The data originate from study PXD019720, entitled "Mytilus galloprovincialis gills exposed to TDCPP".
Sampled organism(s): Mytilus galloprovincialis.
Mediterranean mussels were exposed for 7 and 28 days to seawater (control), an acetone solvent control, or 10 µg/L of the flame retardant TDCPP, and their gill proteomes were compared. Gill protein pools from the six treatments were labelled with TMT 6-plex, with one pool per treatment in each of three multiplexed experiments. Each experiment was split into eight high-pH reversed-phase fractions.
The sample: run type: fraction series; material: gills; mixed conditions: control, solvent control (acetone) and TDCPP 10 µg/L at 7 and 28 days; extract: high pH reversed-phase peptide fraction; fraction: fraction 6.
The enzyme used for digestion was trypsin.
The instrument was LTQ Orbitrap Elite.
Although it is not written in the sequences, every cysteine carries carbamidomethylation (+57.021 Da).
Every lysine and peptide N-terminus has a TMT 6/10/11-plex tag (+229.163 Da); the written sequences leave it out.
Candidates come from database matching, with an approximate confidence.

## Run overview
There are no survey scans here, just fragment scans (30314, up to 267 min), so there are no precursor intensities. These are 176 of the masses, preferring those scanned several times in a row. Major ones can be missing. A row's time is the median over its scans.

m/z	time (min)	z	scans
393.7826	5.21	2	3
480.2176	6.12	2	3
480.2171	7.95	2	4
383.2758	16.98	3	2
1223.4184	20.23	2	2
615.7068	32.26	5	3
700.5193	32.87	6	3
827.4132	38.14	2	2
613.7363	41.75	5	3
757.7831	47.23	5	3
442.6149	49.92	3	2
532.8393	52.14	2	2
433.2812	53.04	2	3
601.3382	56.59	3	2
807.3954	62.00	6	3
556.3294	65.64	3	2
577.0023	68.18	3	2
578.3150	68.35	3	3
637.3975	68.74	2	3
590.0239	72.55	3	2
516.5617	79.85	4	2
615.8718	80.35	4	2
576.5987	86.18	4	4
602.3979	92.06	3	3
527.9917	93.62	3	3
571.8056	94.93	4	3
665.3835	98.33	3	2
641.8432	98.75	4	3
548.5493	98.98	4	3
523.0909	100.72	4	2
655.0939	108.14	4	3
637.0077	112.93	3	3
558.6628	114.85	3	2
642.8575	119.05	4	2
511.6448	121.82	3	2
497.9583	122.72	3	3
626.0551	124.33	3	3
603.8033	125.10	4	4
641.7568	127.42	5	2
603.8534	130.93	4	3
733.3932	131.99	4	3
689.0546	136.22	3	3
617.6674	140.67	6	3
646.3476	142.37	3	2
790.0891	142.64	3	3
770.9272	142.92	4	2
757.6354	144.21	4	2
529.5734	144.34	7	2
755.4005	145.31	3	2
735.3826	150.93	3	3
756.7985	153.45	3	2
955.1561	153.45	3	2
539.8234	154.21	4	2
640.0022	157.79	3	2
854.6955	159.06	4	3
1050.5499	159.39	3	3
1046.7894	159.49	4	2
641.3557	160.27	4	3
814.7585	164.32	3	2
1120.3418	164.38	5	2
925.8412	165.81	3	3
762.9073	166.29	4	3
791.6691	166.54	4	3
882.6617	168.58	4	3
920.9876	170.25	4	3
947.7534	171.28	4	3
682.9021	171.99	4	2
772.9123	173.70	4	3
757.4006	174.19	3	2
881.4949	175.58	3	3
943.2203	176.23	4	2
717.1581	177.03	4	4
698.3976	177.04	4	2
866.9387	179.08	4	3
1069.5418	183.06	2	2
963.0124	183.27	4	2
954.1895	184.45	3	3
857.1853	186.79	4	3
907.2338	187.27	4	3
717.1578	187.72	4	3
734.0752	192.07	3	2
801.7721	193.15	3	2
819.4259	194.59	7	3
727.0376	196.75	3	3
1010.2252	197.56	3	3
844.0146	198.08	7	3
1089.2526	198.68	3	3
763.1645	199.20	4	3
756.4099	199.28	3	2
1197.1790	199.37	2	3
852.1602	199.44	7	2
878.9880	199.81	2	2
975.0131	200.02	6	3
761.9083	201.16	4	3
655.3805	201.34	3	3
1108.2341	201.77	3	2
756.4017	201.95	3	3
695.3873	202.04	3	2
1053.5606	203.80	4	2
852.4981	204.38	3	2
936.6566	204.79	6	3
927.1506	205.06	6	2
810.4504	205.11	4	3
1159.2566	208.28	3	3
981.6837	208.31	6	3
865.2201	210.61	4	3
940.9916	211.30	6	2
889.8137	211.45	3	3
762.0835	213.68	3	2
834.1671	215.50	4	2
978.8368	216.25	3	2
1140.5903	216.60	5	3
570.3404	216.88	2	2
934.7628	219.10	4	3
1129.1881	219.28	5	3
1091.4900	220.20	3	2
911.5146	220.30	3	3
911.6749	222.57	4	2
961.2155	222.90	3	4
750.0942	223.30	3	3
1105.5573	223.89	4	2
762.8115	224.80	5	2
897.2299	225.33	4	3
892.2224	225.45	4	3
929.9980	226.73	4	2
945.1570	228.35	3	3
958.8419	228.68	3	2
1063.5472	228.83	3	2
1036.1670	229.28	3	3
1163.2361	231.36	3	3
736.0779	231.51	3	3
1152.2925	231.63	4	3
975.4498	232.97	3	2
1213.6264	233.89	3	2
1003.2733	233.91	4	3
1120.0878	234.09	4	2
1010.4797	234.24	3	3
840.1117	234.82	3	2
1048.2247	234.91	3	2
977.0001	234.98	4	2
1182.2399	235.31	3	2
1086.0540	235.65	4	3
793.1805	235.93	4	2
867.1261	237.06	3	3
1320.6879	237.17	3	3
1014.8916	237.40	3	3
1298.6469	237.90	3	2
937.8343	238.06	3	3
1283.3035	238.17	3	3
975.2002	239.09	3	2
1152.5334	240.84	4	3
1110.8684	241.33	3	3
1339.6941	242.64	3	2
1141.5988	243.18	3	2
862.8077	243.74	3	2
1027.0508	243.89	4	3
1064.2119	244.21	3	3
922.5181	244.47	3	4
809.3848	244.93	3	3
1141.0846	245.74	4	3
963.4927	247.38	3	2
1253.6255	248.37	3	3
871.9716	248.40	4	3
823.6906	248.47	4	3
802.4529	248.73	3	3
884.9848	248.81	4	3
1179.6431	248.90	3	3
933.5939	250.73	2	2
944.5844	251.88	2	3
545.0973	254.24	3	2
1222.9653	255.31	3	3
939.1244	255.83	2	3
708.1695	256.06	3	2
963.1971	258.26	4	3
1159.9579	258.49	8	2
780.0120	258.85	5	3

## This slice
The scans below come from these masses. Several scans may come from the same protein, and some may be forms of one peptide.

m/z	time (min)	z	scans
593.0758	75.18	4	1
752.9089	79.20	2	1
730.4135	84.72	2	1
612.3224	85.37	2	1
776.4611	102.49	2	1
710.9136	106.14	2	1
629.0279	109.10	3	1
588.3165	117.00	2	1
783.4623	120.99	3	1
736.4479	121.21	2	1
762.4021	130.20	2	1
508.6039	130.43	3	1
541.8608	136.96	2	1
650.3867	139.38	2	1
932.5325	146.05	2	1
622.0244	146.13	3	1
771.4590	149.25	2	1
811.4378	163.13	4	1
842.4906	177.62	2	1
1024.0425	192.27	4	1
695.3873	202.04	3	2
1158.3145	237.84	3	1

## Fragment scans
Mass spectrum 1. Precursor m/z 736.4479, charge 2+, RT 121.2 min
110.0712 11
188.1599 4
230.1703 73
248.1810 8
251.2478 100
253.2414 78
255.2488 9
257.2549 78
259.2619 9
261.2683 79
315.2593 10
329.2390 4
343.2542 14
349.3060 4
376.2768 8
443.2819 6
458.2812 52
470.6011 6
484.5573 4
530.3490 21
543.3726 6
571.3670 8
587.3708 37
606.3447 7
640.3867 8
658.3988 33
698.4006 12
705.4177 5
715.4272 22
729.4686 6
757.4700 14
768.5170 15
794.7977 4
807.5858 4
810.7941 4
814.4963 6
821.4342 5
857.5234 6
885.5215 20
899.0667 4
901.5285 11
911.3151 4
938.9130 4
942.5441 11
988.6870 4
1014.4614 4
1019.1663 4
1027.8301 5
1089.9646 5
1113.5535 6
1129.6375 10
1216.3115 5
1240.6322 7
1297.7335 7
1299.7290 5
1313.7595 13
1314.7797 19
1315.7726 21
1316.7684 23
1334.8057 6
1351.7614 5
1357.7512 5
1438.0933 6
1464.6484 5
Peptide matches:
1. LDISVQGPGK (99%)
Protein: Sulfite oxidase (MGAL_10B073929, A0A8B6CNQ4)
Identified fragments:
230.1703 → intact tag
315.2593 → a1
343.2542 → b1
376.2768 → y1
458.2812 → b2
530.3490 → y3
543.3726 → a3
571.3670 → b3
587.3708 → y4
640.3867 → b4-H2O
658.3988 → b4
698.4006 → y5-NH3
715.4272 → y5
729.4686 → a5
757.4700 → b5
814.4963 → y6
857.5234 → a6
885.5215 → b6
901.5285 → y7
942.5441 → b7
1129.6375 → y9

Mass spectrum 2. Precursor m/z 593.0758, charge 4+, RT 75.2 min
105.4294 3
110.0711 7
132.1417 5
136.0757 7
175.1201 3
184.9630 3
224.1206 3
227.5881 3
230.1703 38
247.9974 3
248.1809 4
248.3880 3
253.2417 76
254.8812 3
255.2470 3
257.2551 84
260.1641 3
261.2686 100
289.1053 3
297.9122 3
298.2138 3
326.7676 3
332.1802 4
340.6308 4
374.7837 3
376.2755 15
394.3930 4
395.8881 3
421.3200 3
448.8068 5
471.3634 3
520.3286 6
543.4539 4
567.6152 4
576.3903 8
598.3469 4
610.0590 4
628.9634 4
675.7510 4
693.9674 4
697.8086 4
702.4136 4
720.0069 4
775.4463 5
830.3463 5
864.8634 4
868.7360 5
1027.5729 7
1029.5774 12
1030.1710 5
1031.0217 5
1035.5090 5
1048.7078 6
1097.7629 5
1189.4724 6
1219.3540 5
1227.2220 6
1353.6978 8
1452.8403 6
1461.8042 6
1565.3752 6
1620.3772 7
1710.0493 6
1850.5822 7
Peptide matches: no reliable match

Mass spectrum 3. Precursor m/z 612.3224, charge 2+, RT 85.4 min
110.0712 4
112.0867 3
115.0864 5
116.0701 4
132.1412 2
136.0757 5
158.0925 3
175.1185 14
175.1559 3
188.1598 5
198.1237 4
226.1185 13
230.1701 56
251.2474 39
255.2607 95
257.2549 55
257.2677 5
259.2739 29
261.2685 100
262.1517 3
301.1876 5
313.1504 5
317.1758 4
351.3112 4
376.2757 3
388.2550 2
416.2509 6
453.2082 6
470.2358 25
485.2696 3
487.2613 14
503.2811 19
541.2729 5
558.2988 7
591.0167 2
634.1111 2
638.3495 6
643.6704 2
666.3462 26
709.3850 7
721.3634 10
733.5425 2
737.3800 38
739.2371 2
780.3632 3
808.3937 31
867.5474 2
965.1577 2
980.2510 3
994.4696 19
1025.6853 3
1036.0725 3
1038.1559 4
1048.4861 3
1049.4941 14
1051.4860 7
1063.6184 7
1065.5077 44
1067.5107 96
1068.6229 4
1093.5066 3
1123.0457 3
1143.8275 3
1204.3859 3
Peptide matches:
1. WSYAPQSR (99%)
Protein: Uncharacterized protein (MGAL_10B029061, A0A8B6CEW4)
Identified fragments:
112.0867 → imm. R-NH3
136.0757 → imm. Y
158.0925 → y1-NH3
175.1185 → y1
230.1701 → intact tag
262.1517 → y2
313.1504 → internal-PQS
388.2550 → a1
416.2509 → b1
470.2358 → y4-NH3
485.2696 → b2-H2O
487.2613 → y4
503.2811 → b2
541.2729 → y5-NH3
558.2988 → y5
638.3495 → a3
666.3462 → b3
709.3850 → a4
721.3634 → y6
737.3800 → b4
808.3937 → y7

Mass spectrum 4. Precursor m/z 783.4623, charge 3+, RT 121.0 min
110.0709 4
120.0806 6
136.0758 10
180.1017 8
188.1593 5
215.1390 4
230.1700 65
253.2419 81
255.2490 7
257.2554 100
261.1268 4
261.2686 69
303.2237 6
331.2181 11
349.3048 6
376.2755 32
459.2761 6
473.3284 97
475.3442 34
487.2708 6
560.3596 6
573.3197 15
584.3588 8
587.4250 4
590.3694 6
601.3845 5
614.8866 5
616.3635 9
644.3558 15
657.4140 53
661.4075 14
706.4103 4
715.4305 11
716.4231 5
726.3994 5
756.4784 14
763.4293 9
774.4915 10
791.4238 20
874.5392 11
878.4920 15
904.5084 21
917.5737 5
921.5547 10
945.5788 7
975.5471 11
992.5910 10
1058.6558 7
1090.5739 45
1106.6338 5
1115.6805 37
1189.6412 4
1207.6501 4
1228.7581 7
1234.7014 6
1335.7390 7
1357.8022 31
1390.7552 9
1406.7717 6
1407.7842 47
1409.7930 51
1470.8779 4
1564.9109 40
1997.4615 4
Peptide matches:
1. KTGEALGIELYNQPK (99%)
Protein: DSBA-like thioredoxin domain-containing protein (MGAL_10B016823, A0A8B6EI07)
Identified fragments:
136.0758 → imm. Y
230.1700 → intact tag
376.2755 → y1
473.3284 → y2
584.3588 → y3-NH3
587.4250 → b1
601.3845 → y3
614.8866 → b8++
715.4305 → y4
874.5392 → b4
878.4920 → y5
945.5788 → b5
1058.6558 → b6
1115.6805 → b7
1228.7581 → b8
1357.8022 → b9
1470.8779 → b10
Looks chimeric with: TQNAFLADVK [z=2] - b2 459.2761, y2 475.3442, b3 573.3197, y3 590.3694, b4 644.3558, y4 661.4075, y5 774.4915, b5 791.4238, b6 904.5084, y6 921.5547, b7 975.5471, y7 992.5910, b8 1090.5739, y8 1106.6338, b9 1189.6412, y9 1234.7014

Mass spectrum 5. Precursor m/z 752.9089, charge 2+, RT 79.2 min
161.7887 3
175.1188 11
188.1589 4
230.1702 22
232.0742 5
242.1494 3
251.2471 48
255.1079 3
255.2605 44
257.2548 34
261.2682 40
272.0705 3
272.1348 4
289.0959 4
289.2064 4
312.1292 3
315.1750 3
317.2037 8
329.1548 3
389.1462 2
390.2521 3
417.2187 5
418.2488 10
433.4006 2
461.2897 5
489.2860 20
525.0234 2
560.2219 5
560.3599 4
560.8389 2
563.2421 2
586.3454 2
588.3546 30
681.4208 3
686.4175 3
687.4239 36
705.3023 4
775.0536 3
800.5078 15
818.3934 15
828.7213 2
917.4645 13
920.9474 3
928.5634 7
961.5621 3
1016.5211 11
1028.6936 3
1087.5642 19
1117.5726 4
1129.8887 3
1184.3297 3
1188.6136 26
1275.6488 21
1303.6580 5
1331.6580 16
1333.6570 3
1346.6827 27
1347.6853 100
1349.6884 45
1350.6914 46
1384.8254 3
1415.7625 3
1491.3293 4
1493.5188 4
Peptide matches:
1. STAVVLQCAGNR (99%)
Protein: Sulfite oxidase (MGAL_10B073929, A0A8B6CNQ4)
Identified fragments:
175.1188 → y1
230.1702 → intact tag
272.1348 → y2-NH3
289.0959 → internal-CAG
289.2064 → a1
317.2037 → b1
329.1548 → y3-NH3
390.2521 → a2
417.2187 → y4
418.2488 → b2
461.2897 → a3
489.2860 → b3
560.2219 → y5-NH3
560.3599 → a4
588.3546 → b4
687.4239 → b5
705.3023 → y6
800.5078 → b6
818.3934 → y7
917.4645 → y8
928.5634 → b7
1016.5211 → y9
1087.5642 → y10
1188.6136 → y11

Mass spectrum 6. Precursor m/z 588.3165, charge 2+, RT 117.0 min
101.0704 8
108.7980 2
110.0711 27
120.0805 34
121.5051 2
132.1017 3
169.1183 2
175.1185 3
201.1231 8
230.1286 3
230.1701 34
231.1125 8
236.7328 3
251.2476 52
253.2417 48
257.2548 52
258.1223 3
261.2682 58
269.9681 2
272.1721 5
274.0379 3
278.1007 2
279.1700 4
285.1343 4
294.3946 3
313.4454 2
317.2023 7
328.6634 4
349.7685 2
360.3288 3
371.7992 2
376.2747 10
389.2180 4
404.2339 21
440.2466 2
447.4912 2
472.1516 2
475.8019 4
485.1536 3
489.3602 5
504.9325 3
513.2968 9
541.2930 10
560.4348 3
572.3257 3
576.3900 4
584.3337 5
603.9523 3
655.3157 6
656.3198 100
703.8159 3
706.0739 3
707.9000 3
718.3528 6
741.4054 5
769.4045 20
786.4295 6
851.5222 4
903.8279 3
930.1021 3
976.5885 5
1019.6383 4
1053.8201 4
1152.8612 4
Peptide matches:
1. SSHDLQFL (98%)
Protein: Calpain catalytic domain-containing protein (MGAL_10B081307, A0A8B6CDB4)
Identified fragments:
101.0704 → imm. Q
110.0711 → imm. H
120.0805 → imm. F
132.1017 → y1
230.1701 → intact tag
279.1700 → y2
317.2023 → b1
328.6634 → b4++
389.2180 → y3-H2O
404.2339 → b2
513.2968 → a3
541.2930 → b3
656.3198 → b4
741.4054 → a5
769.4045 → b5

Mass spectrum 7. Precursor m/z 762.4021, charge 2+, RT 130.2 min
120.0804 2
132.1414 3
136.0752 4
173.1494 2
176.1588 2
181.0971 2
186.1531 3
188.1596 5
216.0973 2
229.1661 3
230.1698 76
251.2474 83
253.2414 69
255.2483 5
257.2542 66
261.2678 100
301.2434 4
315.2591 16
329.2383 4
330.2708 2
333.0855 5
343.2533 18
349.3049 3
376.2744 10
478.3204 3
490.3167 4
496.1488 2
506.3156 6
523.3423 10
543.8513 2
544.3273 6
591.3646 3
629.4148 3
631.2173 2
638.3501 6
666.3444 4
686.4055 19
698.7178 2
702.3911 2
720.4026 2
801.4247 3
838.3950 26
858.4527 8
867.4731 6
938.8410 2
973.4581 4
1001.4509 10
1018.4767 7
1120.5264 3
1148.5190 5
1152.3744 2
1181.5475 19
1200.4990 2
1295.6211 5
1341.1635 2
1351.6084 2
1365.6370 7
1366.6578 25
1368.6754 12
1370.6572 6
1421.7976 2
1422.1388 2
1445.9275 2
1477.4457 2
Peptide matches:
1. IYCGDYFK (99%)
Protein: thiopurine S-methyltransferase (MGAL_10B062599, A0A8B6DL36)
Identified fragments:
120.0804 → imm. F
136.0752 → imm. Y
230.1698 → intact tag
315.2591 → a1
333.0855 → internal-CGD
343.2533 → b1
376.2744 → y1
478.3204 → a2
496.1488 → internal-YCGD
506.3156 → b2
523.3423 → y2
638.3501 → a3
666.3444 → b3
686.4055 → y3
801.4247 → y4
838.3950 → b5
858.4527 → y5
973.4581 → a6
1001.4509 → b6
1018.4767 → y6
1120.5264 → a7
1148.5190 → b7
1181.5475 → y7

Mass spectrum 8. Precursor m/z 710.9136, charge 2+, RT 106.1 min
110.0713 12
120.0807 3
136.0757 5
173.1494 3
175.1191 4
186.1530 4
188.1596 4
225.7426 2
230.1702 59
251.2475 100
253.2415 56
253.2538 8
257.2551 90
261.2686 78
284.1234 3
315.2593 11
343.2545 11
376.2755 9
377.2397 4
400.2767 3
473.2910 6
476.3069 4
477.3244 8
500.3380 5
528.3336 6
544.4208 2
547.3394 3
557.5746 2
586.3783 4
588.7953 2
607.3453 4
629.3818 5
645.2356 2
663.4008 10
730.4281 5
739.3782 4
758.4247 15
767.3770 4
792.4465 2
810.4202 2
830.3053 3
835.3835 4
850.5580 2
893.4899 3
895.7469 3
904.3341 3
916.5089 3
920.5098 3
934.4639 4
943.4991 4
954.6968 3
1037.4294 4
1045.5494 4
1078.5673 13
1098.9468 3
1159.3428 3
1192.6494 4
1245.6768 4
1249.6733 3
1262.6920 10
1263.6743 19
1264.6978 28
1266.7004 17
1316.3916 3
Peptide matches:
1. IGQTEWTK (90%)
Protein: Calpain catalytic domain-containing protein (MGAL_10B081307, A0A8B6CDB4)
Identified fragments:
230.1702 → intact tag
315.2593 → a1
343.2545 → b1
376.2755 → y1
400.2767 → b2
477.3244 → y2
500.3380 → a3
528.3336 → b3
629.3818 → b4
663.4008 → y3
730.4281 → a5
758.4247 → b5
792.4465 → y4
893.4899 → y5
1045.5494 → b7
1078.5673 → y7

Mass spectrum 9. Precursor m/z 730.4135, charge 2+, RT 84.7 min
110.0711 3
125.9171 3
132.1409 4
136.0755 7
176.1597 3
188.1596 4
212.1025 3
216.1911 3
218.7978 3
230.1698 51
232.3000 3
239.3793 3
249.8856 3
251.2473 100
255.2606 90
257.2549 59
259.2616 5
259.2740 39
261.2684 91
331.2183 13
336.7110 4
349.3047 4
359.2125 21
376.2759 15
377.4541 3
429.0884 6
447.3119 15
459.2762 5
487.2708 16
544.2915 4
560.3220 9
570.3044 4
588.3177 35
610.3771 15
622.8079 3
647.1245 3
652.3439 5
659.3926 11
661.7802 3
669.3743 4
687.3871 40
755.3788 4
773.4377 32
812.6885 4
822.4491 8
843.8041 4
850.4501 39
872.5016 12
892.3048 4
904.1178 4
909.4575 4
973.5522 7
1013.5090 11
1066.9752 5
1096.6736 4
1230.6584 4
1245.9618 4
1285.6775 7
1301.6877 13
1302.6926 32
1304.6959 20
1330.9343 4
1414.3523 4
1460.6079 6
Peptide matches:
1. EQTVYYAK (99%)
Protein: Mitochondrial-processing peptidase subunit beta (MGAL_10B028366, A0A8B6G0R5)
Identified fragments:
136.0755 → imm. Y
230.1698 → intact tag
331.2183 → a1
359.2125 → b1
376.2759 → y1
447.3119 → y2
459.2762 → a2
487.2708 → b2
560.3220 → a3
570.3044 → b3-H2O
588.3177 → b3
610.3771 → y3
659.3926 → a4
669.3743 → b4-H2O
687.3871 → b4
773.4377 → y4
822.4491 → a5
850.4501 → b5
872.5016 → y5
973.5522 → y6
1013.5090 → b6

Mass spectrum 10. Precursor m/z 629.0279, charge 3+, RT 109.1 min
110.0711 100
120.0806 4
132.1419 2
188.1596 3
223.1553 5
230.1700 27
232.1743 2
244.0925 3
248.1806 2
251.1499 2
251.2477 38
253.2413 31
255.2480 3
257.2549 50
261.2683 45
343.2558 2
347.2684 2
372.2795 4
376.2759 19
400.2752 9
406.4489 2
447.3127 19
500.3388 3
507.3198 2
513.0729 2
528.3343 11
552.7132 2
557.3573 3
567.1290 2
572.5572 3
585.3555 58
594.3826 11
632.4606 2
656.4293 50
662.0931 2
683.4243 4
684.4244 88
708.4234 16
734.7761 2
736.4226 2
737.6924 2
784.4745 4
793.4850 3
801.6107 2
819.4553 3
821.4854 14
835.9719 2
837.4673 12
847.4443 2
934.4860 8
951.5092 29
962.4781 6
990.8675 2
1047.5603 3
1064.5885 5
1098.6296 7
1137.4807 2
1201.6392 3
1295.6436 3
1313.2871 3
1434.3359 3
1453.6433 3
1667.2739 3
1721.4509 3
Peptide matches:
1. GLQGVHINENFAK (98%)
Protein: SNW domain-containing protein 1 (MGAL_10B070235, A0A8B6E4Q0)
Identified fragments:
110.0711 → imm. H
120.0806 → imm. F
223.1553 → internal-HI-CO
230.1700 → intact tag
244.0925 → internal-NE
251.1499 → internal-HI
372.2795 → a2
376.2759 → y1
400.2752 → b2
447.3127 → y2
500.3388 → a3
528.3343 → b3
557.3573 → a4
585.3555 → b4
594.3826 → y3
656.4293 → a5
684.4244 → b5
708.4234 → y4
793.4850 → a6
819.4553 → y5-H2O
821.4854 → b6
837.4673 → y5
934.4860 → y6-NH3
951.5092 → y6
1047.5603 → y7-NH3
1064.5885 → y7

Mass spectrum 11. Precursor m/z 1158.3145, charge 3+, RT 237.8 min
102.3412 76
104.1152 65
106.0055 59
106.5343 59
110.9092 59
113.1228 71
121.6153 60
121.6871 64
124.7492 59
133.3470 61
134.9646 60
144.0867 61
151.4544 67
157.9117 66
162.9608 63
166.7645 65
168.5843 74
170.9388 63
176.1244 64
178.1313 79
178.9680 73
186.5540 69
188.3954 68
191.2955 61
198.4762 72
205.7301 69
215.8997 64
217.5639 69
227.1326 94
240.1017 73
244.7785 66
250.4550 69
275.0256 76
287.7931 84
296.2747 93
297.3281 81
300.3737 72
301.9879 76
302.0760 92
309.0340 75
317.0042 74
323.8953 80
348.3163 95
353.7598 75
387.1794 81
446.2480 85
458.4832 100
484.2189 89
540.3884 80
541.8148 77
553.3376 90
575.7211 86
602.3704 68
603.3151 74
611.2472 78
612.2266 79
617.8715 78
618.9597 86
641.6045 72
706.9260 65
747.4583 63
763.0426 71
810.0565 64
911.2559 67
Peptide matches: unknown

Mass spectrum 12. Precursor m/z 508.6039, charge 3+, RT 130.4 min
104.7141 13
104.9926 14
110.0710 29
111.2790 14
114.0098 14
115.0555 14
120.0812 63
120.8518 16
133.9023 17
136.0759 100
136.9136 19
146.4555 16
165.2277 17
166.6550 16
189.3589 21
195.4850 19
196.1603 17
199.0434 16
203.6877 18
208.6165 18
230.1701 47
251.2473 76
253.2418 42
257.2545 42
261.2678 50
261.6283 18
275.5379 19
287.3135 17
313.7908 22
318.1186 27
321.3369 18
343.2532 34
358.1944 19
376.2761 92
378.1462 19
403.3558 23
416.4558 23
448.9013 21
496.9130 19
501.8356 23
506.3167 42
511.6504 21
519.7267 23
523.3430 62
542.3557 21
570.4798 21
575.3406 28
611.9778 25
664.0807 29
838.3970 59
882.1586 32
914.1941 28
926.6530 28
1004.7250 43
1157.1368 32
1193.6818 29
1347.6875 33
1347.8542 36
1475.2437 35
Same neutral mass as scan 7, at another charge and at about the same time. Shared peaks include that scan's b1, b2, b5, y1 and y2.
Peptide matches:
1. IYCGDYFK (95%)
Protein: thiopurine S-methyltransferase (MGAL_10B062599, A0A8B6DL36)
Identified fragments:
120.0812 → imm. F
136.0759 → imm. Y
230.1701 → intact tag
343.2532 → b1
376.2761 → y1
506.3167 → b2
523.3430 → y2
838.3970 → b5

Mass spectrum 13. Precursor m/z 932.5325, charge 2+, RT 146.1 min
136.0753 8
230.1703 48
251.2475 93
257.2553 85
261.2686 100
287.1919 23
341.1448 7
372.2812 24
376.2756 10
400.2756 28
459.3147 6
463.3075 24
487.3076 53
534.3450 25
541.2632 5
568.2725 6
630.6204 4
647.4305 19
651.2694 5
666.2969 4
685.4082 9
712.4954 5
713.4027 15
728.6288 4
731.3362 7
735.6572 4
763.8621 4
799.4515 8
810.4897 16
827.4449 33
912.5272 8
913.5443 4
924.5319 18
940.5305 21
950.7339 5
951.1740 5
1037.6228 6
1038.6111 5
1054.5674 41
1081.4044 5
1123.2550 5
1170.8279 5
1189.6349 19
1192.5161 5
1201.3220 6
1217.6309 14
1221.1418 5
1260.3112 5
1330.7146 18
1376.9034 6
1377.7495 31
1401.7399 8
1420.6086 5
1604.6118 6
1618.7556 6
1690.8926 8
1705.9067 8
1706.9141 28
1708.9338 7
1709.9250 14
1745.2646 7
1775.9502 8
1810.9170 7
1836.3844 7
Peptide matches:
1. GLSPENLNYLASK (99%)
Protein: Signal transducer and activator of transcription 5B (MGAL_10B092482, A0A8B6EWX1)
Identified fragments:
136.0753 → imm. Y
230.1703 → intact tag
287.1919 → b1
341.1448 → internal-PEN
372.2812 → a2
376.2756 → y1
400.2756 → b2
459.3147 → a3
463.3075 → y2
487.3076 → b3
534.3450 → y3
568.2725 → internal-PENLN
647.4305 → y4
685.4082 → a5
713.4027 → b5
731.3362 → internal-PENLNY
799.4515 → a6
810.4897 → y5
827.4449 → b6
924.5319 → y6
940.5305 → b7
1037.6228 → y7
1054.5674 → b8
1189.6349 → a9
1217.6309 → b9
1330.7146 → b10
1377.7495 → y10
1401.7399 → b11

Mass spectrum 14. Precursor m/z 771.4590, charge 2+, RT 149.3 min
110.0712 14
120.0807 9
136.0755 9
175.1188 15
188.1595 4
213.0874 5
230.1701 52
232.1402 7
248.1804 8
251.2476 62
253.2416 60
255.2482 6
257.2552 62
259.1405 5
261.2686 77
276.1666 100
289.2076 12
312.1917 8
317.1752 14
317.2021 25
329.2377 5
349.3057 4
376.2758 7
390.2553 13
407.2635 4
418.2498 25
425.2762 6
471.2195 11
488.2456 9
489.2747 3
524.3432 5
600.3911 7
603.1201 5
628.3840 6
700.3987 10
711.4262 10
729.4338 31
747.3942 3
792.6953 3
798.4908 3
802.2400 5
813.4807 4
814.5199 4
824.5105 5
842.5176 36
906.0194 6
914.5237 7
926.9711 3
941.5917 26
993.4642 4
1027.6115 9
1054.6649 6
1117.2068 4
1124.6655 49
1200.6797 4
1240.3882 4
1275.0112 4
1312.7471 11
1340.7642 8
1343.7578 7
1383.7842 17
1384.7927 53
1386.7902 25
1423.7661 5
Peptide matches:
1. STPITLVLPDTR (99%)
Protein: 116 kDa U5 small nuclear ribonucleoprotein component (MGAL_10B004297, A0A8B6CI49)
Identified fragments:
175.1188 → y1
213.0874 → internal-PD
230.1701 → intact tag
259.1405 → y2-NH3
276.1666 → y2
289.2076 → a1
312.1917 → internal-TPI
317.2021 → b1
390.2553 → a2
418.2498 → b2
425.2762 → internal-PITL
471.2195 → y4-NH3
488.2456 → y4
524.3432 → internal-PITLV
600.3911 → a4
628.3840 → b4
700.3987 → y6
711.4262 → b5-H2O
729.4338 → b5
813.4807 → y7
814.5199 → a6
824.5105 → b6-H2O
842.5176 → b6
914.5237 → y8
941.5917 → b7
1027.6115 → y9
1054.6649 → b8
1124.6655 → y10

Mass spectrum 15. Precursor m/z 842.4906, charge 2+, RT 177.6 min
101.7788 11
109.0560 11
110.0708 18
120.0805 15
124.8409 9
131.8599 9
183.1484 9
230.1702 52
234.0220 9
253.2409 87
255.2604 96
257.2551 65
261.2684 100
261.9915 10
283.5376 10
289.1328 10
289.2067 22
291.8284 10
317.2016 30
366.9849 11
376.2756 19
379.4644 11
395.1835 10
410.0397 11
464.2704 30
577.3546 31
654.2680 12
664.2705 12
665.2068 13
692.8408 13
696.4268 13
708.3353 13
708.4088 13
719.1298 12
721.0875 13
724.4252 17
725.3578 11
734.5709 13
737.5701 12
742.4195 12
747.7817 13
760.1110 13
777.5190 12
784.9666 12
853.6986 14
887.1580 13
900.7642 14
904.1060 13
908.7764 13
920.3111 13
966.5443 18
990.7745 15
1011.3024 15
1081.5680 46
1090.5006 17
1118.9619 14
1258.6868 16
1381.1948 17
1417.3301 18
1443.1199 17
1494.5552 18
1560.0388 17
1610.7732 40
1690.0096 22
Peptide matches:
1. SFLFLEDVQK (99%)
Protein: Signal transducer and activator of transcription 5B (MGAL_10B092482, A0A8B6EWX1)
Identified fragments:
120.0805 → imm. F
230.1702 → intact tag
289.2067 → a1
317.2016 → b1
376.2756 → y1
464.2704 → b2
577.3546 → b3
696.4268 → a4
724.4252 → b4
966.5443 → b6
1081.5680 → b7

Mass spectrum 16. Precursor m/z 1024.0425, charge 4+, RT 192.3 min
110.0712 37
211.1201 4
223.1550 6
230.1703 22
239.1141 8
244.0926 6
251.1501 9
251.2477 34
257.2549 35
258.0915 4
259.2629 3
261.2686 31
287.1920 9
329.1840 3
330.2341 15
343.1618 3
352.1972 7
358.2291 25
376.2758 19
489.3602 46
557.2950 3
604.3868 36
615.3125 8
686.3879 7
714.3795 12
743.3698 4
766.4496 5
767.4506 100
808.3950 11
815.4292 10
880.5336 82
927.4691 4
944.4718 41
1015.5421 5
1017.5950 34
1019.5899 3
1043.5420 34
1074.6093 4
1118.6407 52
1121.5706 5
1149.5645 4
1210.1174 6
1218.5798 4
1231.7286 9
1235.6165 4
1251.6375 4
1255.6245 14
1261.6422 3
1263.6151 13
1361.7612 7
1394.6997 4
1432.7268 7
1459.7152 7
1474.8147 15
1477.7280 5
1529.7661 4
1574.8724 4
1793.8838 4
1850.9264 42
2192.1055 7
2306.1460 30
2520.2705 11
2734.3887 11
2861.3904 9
Peptide matches:
1. GAPCVTEVPDRPVGEGPPFNLTVNEITHLYDLK (99%)
Protein: thiopurine S-methyltransferase (MGAL_10B062599, A0A8B6DL36)
Identified fragments:
110.0712 → imm. H
211.1201 → internal-TH-CO
223.1550 → internal-HL-CO
230.1703 → intact tag
239.1141 → internal-TH
244.0926 → internal-NE
251.1501 → internal-HL
258.0915 → internal-PC
287.1920 → b1
329.1840 → internal-NLT
330.2341 → a2
343.1618 → internal-VNE
352.1972 → internal-ITH
358.2291 → b2
376.2758 → y1
489.3602 → y2
604.3868 → y3
615.3125 → b4
686.3879 → a5
714.3795 → b5
767.4506 → y4
815.4292 → b6
880.5336 → y5
944.4718 → b7
1015.5421 → a8
1017.5950 → y6
1043.5420 → b8
1118.6407 → y7
1210.1174 → b21++
1231.7286 → y8
1251.6375 → b22-H2O++
1255.6245 → b10
1394.6997 → b11-NH3
1474.8147 → y10
1850.9264 → b16
2192.1055 → b19
2306.1460 → b20
2520.2705 → b22

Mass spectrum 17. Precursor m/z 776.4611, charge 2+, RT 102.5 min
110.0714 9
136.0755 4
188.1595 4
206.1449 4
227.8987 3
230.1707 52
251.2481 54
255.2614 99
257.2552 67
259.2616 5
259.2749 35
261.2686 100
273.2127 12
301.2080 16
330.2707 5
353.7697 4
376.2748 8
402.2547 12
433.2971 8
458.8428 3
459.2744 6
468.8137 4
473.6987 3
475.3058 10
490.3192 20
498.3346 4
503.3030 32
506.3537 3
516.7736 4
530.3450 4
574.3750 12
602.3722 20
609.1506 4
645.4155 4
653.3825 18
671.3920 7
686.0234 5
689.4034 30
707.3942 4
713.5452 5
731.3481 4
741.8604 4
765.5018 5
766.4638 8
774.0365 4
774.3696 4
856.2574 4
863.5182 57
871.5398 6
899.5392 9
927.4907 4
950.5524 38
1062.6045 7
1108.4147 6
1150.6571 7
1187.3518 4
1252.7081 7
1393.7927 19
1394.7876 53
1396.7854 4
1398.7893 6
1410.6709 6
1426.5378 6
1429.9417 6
Peptide matches:
1. ATTVSPLYGGK (99%)
Protein: Uncharacterized protein (MGAL_10B029061, A0A8B6CEW4)
Identified fragments:
136.0755 → imm. Y
230.1707 → intact tag
273.2127 → a1
301.2080 → b1
376.2748 → y1
402.2547 → b2
433.2971 → y2
475.3058 → a3
490.3192 → y3
503.3030 → b3
574.3750 → a4
602.3722 → b4
653.3825 → y4
671.3920 → b5-H2O
689.4034 → b5
766.4638 → y5
863.5182 → y6
871.5398 → a7
899.5392 → b7
950.5524 → y7
1062.6045 → b8
1150.6571 → y9

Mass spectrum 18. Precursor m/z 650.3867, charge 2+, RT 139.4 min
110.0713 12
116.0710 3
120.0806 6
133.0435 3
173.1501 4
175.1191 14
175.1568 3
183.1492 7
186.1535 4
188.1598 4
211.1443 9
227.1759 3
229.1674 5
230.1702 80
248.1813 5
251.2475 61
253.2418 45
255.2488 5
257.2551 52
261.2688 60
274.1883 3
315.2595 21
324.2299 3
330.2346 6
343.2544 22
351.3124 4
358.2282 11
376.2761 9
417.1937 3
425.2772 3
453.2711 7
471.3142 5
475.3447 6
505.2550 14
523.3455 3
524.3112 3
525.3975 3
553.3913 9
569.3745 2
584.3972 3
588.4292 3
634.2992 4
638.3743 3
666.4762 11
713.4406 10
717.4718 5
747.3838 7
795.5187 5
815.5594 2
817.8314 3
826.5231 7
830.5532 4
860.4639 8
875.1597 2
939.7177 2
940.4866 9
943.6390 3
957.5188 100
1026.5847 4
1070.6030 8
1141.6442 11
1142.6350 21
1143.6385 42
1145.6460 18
Peptide matches:
1. LPLIEACVR (99%)
Protein: Uncharacterized protein (MGAL_10B022346, A0A8B6ETT5)
Identified fragments:
133.0435 → imm. C(cam)
175.1191 → y1
230.1702 → intact tag
274.1883 → y2
315.2595 → a1
324.2299 → internal-PLI
343.2544 → b1
417.1937 → y3-NH3
453.2711 → internal-PLIE
505.2550 → y4
524.3112 → internal-PLIEA
525.3975 → a3
553.3913 → b3
634.2992 → y5
666.4762 → b4
747.3838 → y6
795.5187 → b5
860.4639 → y7
940.4866 → y8-NH3
957.5188 → y8
1026.5847 → b7
Looks chimeric with: QLLEIVK [z=2] - y1 376.2761, b2 471.3142, y2 475.3447, b3 584.3972, y3 588.4292, b4 713.4406, y4 717.4718, b5 826.5231, y5 830.5532, y6 943.6390

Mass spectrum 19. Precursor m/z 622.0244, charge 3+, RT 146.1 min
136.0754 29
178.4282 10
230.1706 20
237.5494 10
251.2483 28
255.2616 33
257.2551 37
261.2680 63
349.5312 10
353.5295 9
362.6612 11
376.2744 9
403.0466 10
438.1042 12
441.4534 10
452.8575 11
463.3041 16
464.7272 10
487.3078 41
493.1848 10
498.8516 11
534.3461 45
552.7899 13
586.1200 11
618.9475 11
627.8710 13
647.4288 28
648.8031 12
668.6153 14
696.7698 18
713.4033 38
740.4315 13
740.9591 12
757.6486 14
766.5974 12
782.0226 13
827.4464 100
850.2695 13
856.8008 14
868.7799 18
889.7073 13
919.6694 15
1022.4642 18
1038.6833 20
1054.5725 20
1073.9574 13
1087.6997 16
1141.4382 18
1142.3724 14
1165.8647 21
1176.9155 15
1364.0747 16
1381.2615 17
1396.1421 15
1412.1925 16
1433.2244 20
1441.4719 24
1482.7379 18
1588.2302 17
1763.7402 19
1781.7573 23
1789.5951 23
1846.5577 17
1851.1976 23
The same neutral mass as scan 13, in a different charge state and at about the same time. The peaks in common include that scan's b3, b5, b6, b8, y1, y2, y3 and y4.
Peptide matches:
1. GLSPENLNYLASK (99%)
Protein: Signal transducer and activator of transcription 5B (MGAL_10B092482, A0A8B6EWX1)
Identified fragments:
136.0754 → imm. Y
230.1706 → intact tag
376.2744 → y1
463.3041 → y2
487.3078 → b3
534.3461 → y3
647.4288 → y4
713.4033 → b5
827.4464 → b6
1054.5725 → b8

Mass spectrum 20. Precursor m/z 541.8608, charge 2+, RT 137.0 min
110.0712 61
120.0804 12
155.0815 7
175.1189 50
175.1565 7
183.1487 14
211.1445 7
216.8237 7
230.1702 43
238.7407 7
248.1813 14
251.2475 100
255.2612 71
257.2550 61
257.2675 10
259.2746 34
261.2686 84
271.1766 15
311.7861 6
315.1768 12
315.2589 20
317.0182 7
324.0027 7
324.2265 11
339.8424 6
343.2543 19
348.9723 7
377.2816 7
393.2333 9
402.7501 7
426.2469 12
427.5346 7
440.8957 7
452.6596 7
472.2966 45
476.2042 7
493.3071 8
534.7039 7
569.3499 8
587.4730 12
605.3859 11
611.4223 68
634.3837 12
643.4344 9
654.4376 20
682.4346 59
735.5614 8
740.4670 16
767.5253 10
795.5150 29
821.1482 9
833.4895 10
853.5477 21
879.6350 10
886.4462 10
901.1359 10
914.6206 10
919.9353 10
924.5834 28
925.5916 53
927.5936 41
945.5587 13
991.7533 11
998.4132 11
Peptide matches:
1. LEPLLIR (98%)
Protein: Carnitine O-palmitoyltransferase 1, liver isoform (MGAL_10B024330, A0A8B6C958)
Identified fragments:
175.1189 → y1
230.1702 → intact tag
271.1766 → y2-NH3
315.2589 → a1
324.2265 → internal-PLL
343.2543 → b1
472.2966 → b2
569.3499 → b3
611.4223 → y5
654.4376 → a4
682.4346 → b4
740.4670 → y6
767.5253 → a5
795.5150 → b5

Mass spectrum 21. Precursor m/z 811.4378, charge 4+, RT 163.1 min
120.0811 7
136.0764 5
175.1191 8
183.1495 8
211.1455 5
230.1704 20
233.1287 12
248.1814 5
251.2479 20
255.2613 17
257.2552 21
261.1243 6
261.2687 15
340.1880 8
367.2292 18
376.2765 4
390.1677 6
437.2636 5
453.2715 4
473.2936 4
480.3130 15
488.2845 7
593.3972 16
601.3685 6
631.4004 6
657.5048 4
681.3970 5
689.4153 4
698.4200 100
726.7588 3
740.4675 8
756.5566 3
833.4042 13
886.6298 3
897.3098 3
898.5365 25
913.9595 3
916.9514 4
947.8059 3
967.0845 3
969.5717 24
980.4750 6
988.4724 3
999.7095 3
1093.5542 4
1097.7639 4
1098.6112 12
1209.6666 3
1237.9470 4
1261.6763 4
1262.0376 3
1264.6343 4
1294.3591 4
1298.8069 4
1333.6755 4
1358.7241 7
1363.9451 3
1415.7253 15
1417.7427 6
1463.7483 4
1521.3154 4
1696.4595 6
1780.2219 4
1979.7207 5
Peptide matches:
1. HILFGGMDKDPAGSPYEASIPIELAR (99%)
Protein: Sulfite oxidase (MGAL_10B073929, A0A8B6CNQ4)
Identified fragments:
120.0811 → imm. F
136.0764 → imm. Y
175.1191 → y1
183.1495 → internal-IP-CO
211.1455 → internal-IP
230.1704 → intact tag
233.1287 → internal-PY-CO
261.1243 → internal-PY
340.1880 → internal-PIE
367.2292 → b1
390.1677 → internal-PYE
453.2715 → internal-IPIE
473.2936 → internal-DK
480.3130 → b2
488.2845 → y4
593.3972 → b3
601.3685 → y5
681.3970 → y6-NH3
698.4200 → y6
740.4675 → b4
898.5365 → y8
969.5717 → y9
1098.6112 → y10
1261.6763 → y11
1358.7241 → y12

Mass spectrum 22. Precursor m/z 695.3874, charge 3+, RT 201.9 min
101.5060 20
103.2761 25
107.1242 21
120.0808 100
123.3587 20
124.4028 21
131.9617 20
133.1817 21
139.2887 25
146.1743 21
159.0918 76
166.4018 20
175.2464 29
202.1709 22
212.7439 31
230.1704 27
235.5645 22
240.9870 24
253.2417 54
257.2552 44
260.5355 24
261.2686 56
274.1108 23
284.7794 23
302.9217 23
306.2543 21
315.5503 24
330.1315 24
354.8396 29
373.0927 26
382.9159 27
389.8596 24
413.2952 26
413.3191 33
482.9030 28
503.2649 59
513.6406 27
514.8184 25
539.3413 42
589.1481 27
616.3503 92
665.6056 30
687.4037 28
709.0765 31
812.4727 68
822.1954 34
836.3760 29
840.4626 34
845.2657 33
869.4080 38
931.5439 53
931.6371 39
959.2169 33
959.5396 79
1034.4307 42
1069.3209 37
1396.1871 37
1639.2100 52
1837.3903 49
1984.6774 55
Peptide matches:
1. GTDLPVFVWSDVYK (90%)
Protein: Phospholipase B-like (MGAL_10B003216, A0A8B6FWM5)
Identified fragments:
120.0808 → imm. F
159.0918 → imm. W
230.1704 → intact tag
503.2649 → b3
539.3413 → y2
616.3503 → b4
812.4727 → b6
840.4626 → y5
931.5439 → a7
959.5396 → b7

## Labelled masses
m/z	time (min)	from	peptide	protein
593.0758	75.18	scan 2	unlabelled	-
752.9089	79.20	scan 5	STAVVLQCAGNR	Sulfite oxidase (A0A8B6CNQ4)
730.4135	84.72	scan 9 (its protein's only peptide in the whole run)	EQTVYYAK	Mitochondrial-processing peptidase subunit beta (A0A8B6G0R5) (rests on one peptide)
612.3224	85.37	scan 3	WSYAPQSR	Uncharacterized protein (A0A8B6CEW4)
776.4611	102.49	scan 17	ATTVSPLYGGK	Uncharacterized protein (A0A8B6CEW4)
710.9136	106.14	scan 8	IGQTEWTK	Calpain catalytic domain-containing protein (A0A8B6CDB4)
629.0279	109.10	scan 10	GLQGVHINENFAK	SNW domain-containing protein 1 (A0A8B6E4Q0)
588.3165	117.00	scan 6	SSHDLQFL	Calpain catalytic domain-containing protein (A0A8B6CDB4)
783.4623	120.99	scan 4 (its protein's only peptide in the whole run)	KTGEALGIELYNQPK	DSBA-like thioredoxin domain-containing protein (A0A8B6EI07) (rests on one peptide)
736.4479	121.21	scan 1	LDISVQGPGK	Sulfite oxidase (A0A8B6CNQ4)
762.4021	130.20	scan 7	IYCGDYFK	thiopurine S-methyltransferase (A0A8B6DL36)
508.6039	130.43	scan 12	IYCGDYFK	thiopurine S-methyltransferase (A0A8B6DL36)
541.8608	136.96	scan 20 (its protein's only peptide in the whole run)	LEPLLIR	Carnitine O-palmitoyltransferase 1, liver isoform (A0A8B6C958) (rests on one peptide)
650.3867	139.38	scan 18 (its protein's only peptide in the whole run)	LPLIEACVR	Uncharacterized protein (A0A8B6ETT5) (rests on one peptide)
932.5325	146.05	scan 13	GLSPENLNYLASK	Signal transducer and activator of transcription 5B (A0A8B6EWX1)
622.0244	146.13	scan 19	GLSPENLNYLASK	Signal transducer and activator of transcription 5B (A0A8B6EWX1)
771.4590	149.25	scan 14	STPITLVLPDTR	116 kDa U5 small nuclear ribonucleoprotein component (A0A8B6CI49)
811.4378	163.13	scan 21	HILFGGMDKDPAGSPYEASIPIELAR	Sulfite oxidase (A0A8B6CNQ4)
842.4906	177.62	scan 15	SFLFLEDVQK	Signal transducer and activator of transcription 5B (A0A8B6EWX1)
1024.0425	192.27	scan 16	GAPCVTEVPDRPVGEGPPFNLTVNEITHLYDLK	thiopurine S-methyltransferase (A0A8B6DL36)
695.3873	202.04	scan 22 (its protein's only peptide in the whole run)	GTDLPVFVWSDVYK	Phospholipase B-like (A0A8B6FWM5) (rests on one peptide)
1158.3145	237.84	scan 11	unlabelled	-

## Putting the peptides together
- Scans 1, 5 and 21: 3 peptides of Sulfite oxidase (MGAL_10B073929, A0A8B6CNQ4). These scans cover residues 269-278, 295-306 and 354-379 of its 588 residues.
- Scans 3 and 17: 2 peptides of Uncharacterized protein (MGAL_10B029061, A0A8B6CEW4). These scans cover residues 54-61 and 227-237 of its 323 residues.
- Scans 6 and 8: 2 peptides of Calpain catalytic domain-containing protein (MGAL_10B081307, A0A8B6CDB4). These scans cover residues 134-141 and 468-475 of its 475 residues.
- Scans 7, 12 and 16: 2 peptides of thiopurine S-methyltransferase (MGAL_10B062599, A0A8B6DL36). These scans cover residues 103-110 and 150-182 of its 214 residues.
- Scans 13, 15 and 19: 2 peptides of Signal transducer and activator of transcription 5B (MGAL_10B092482, A0A8B6EWX1). These scans cover residues 341-350 and 633-645 of its 1598 residues.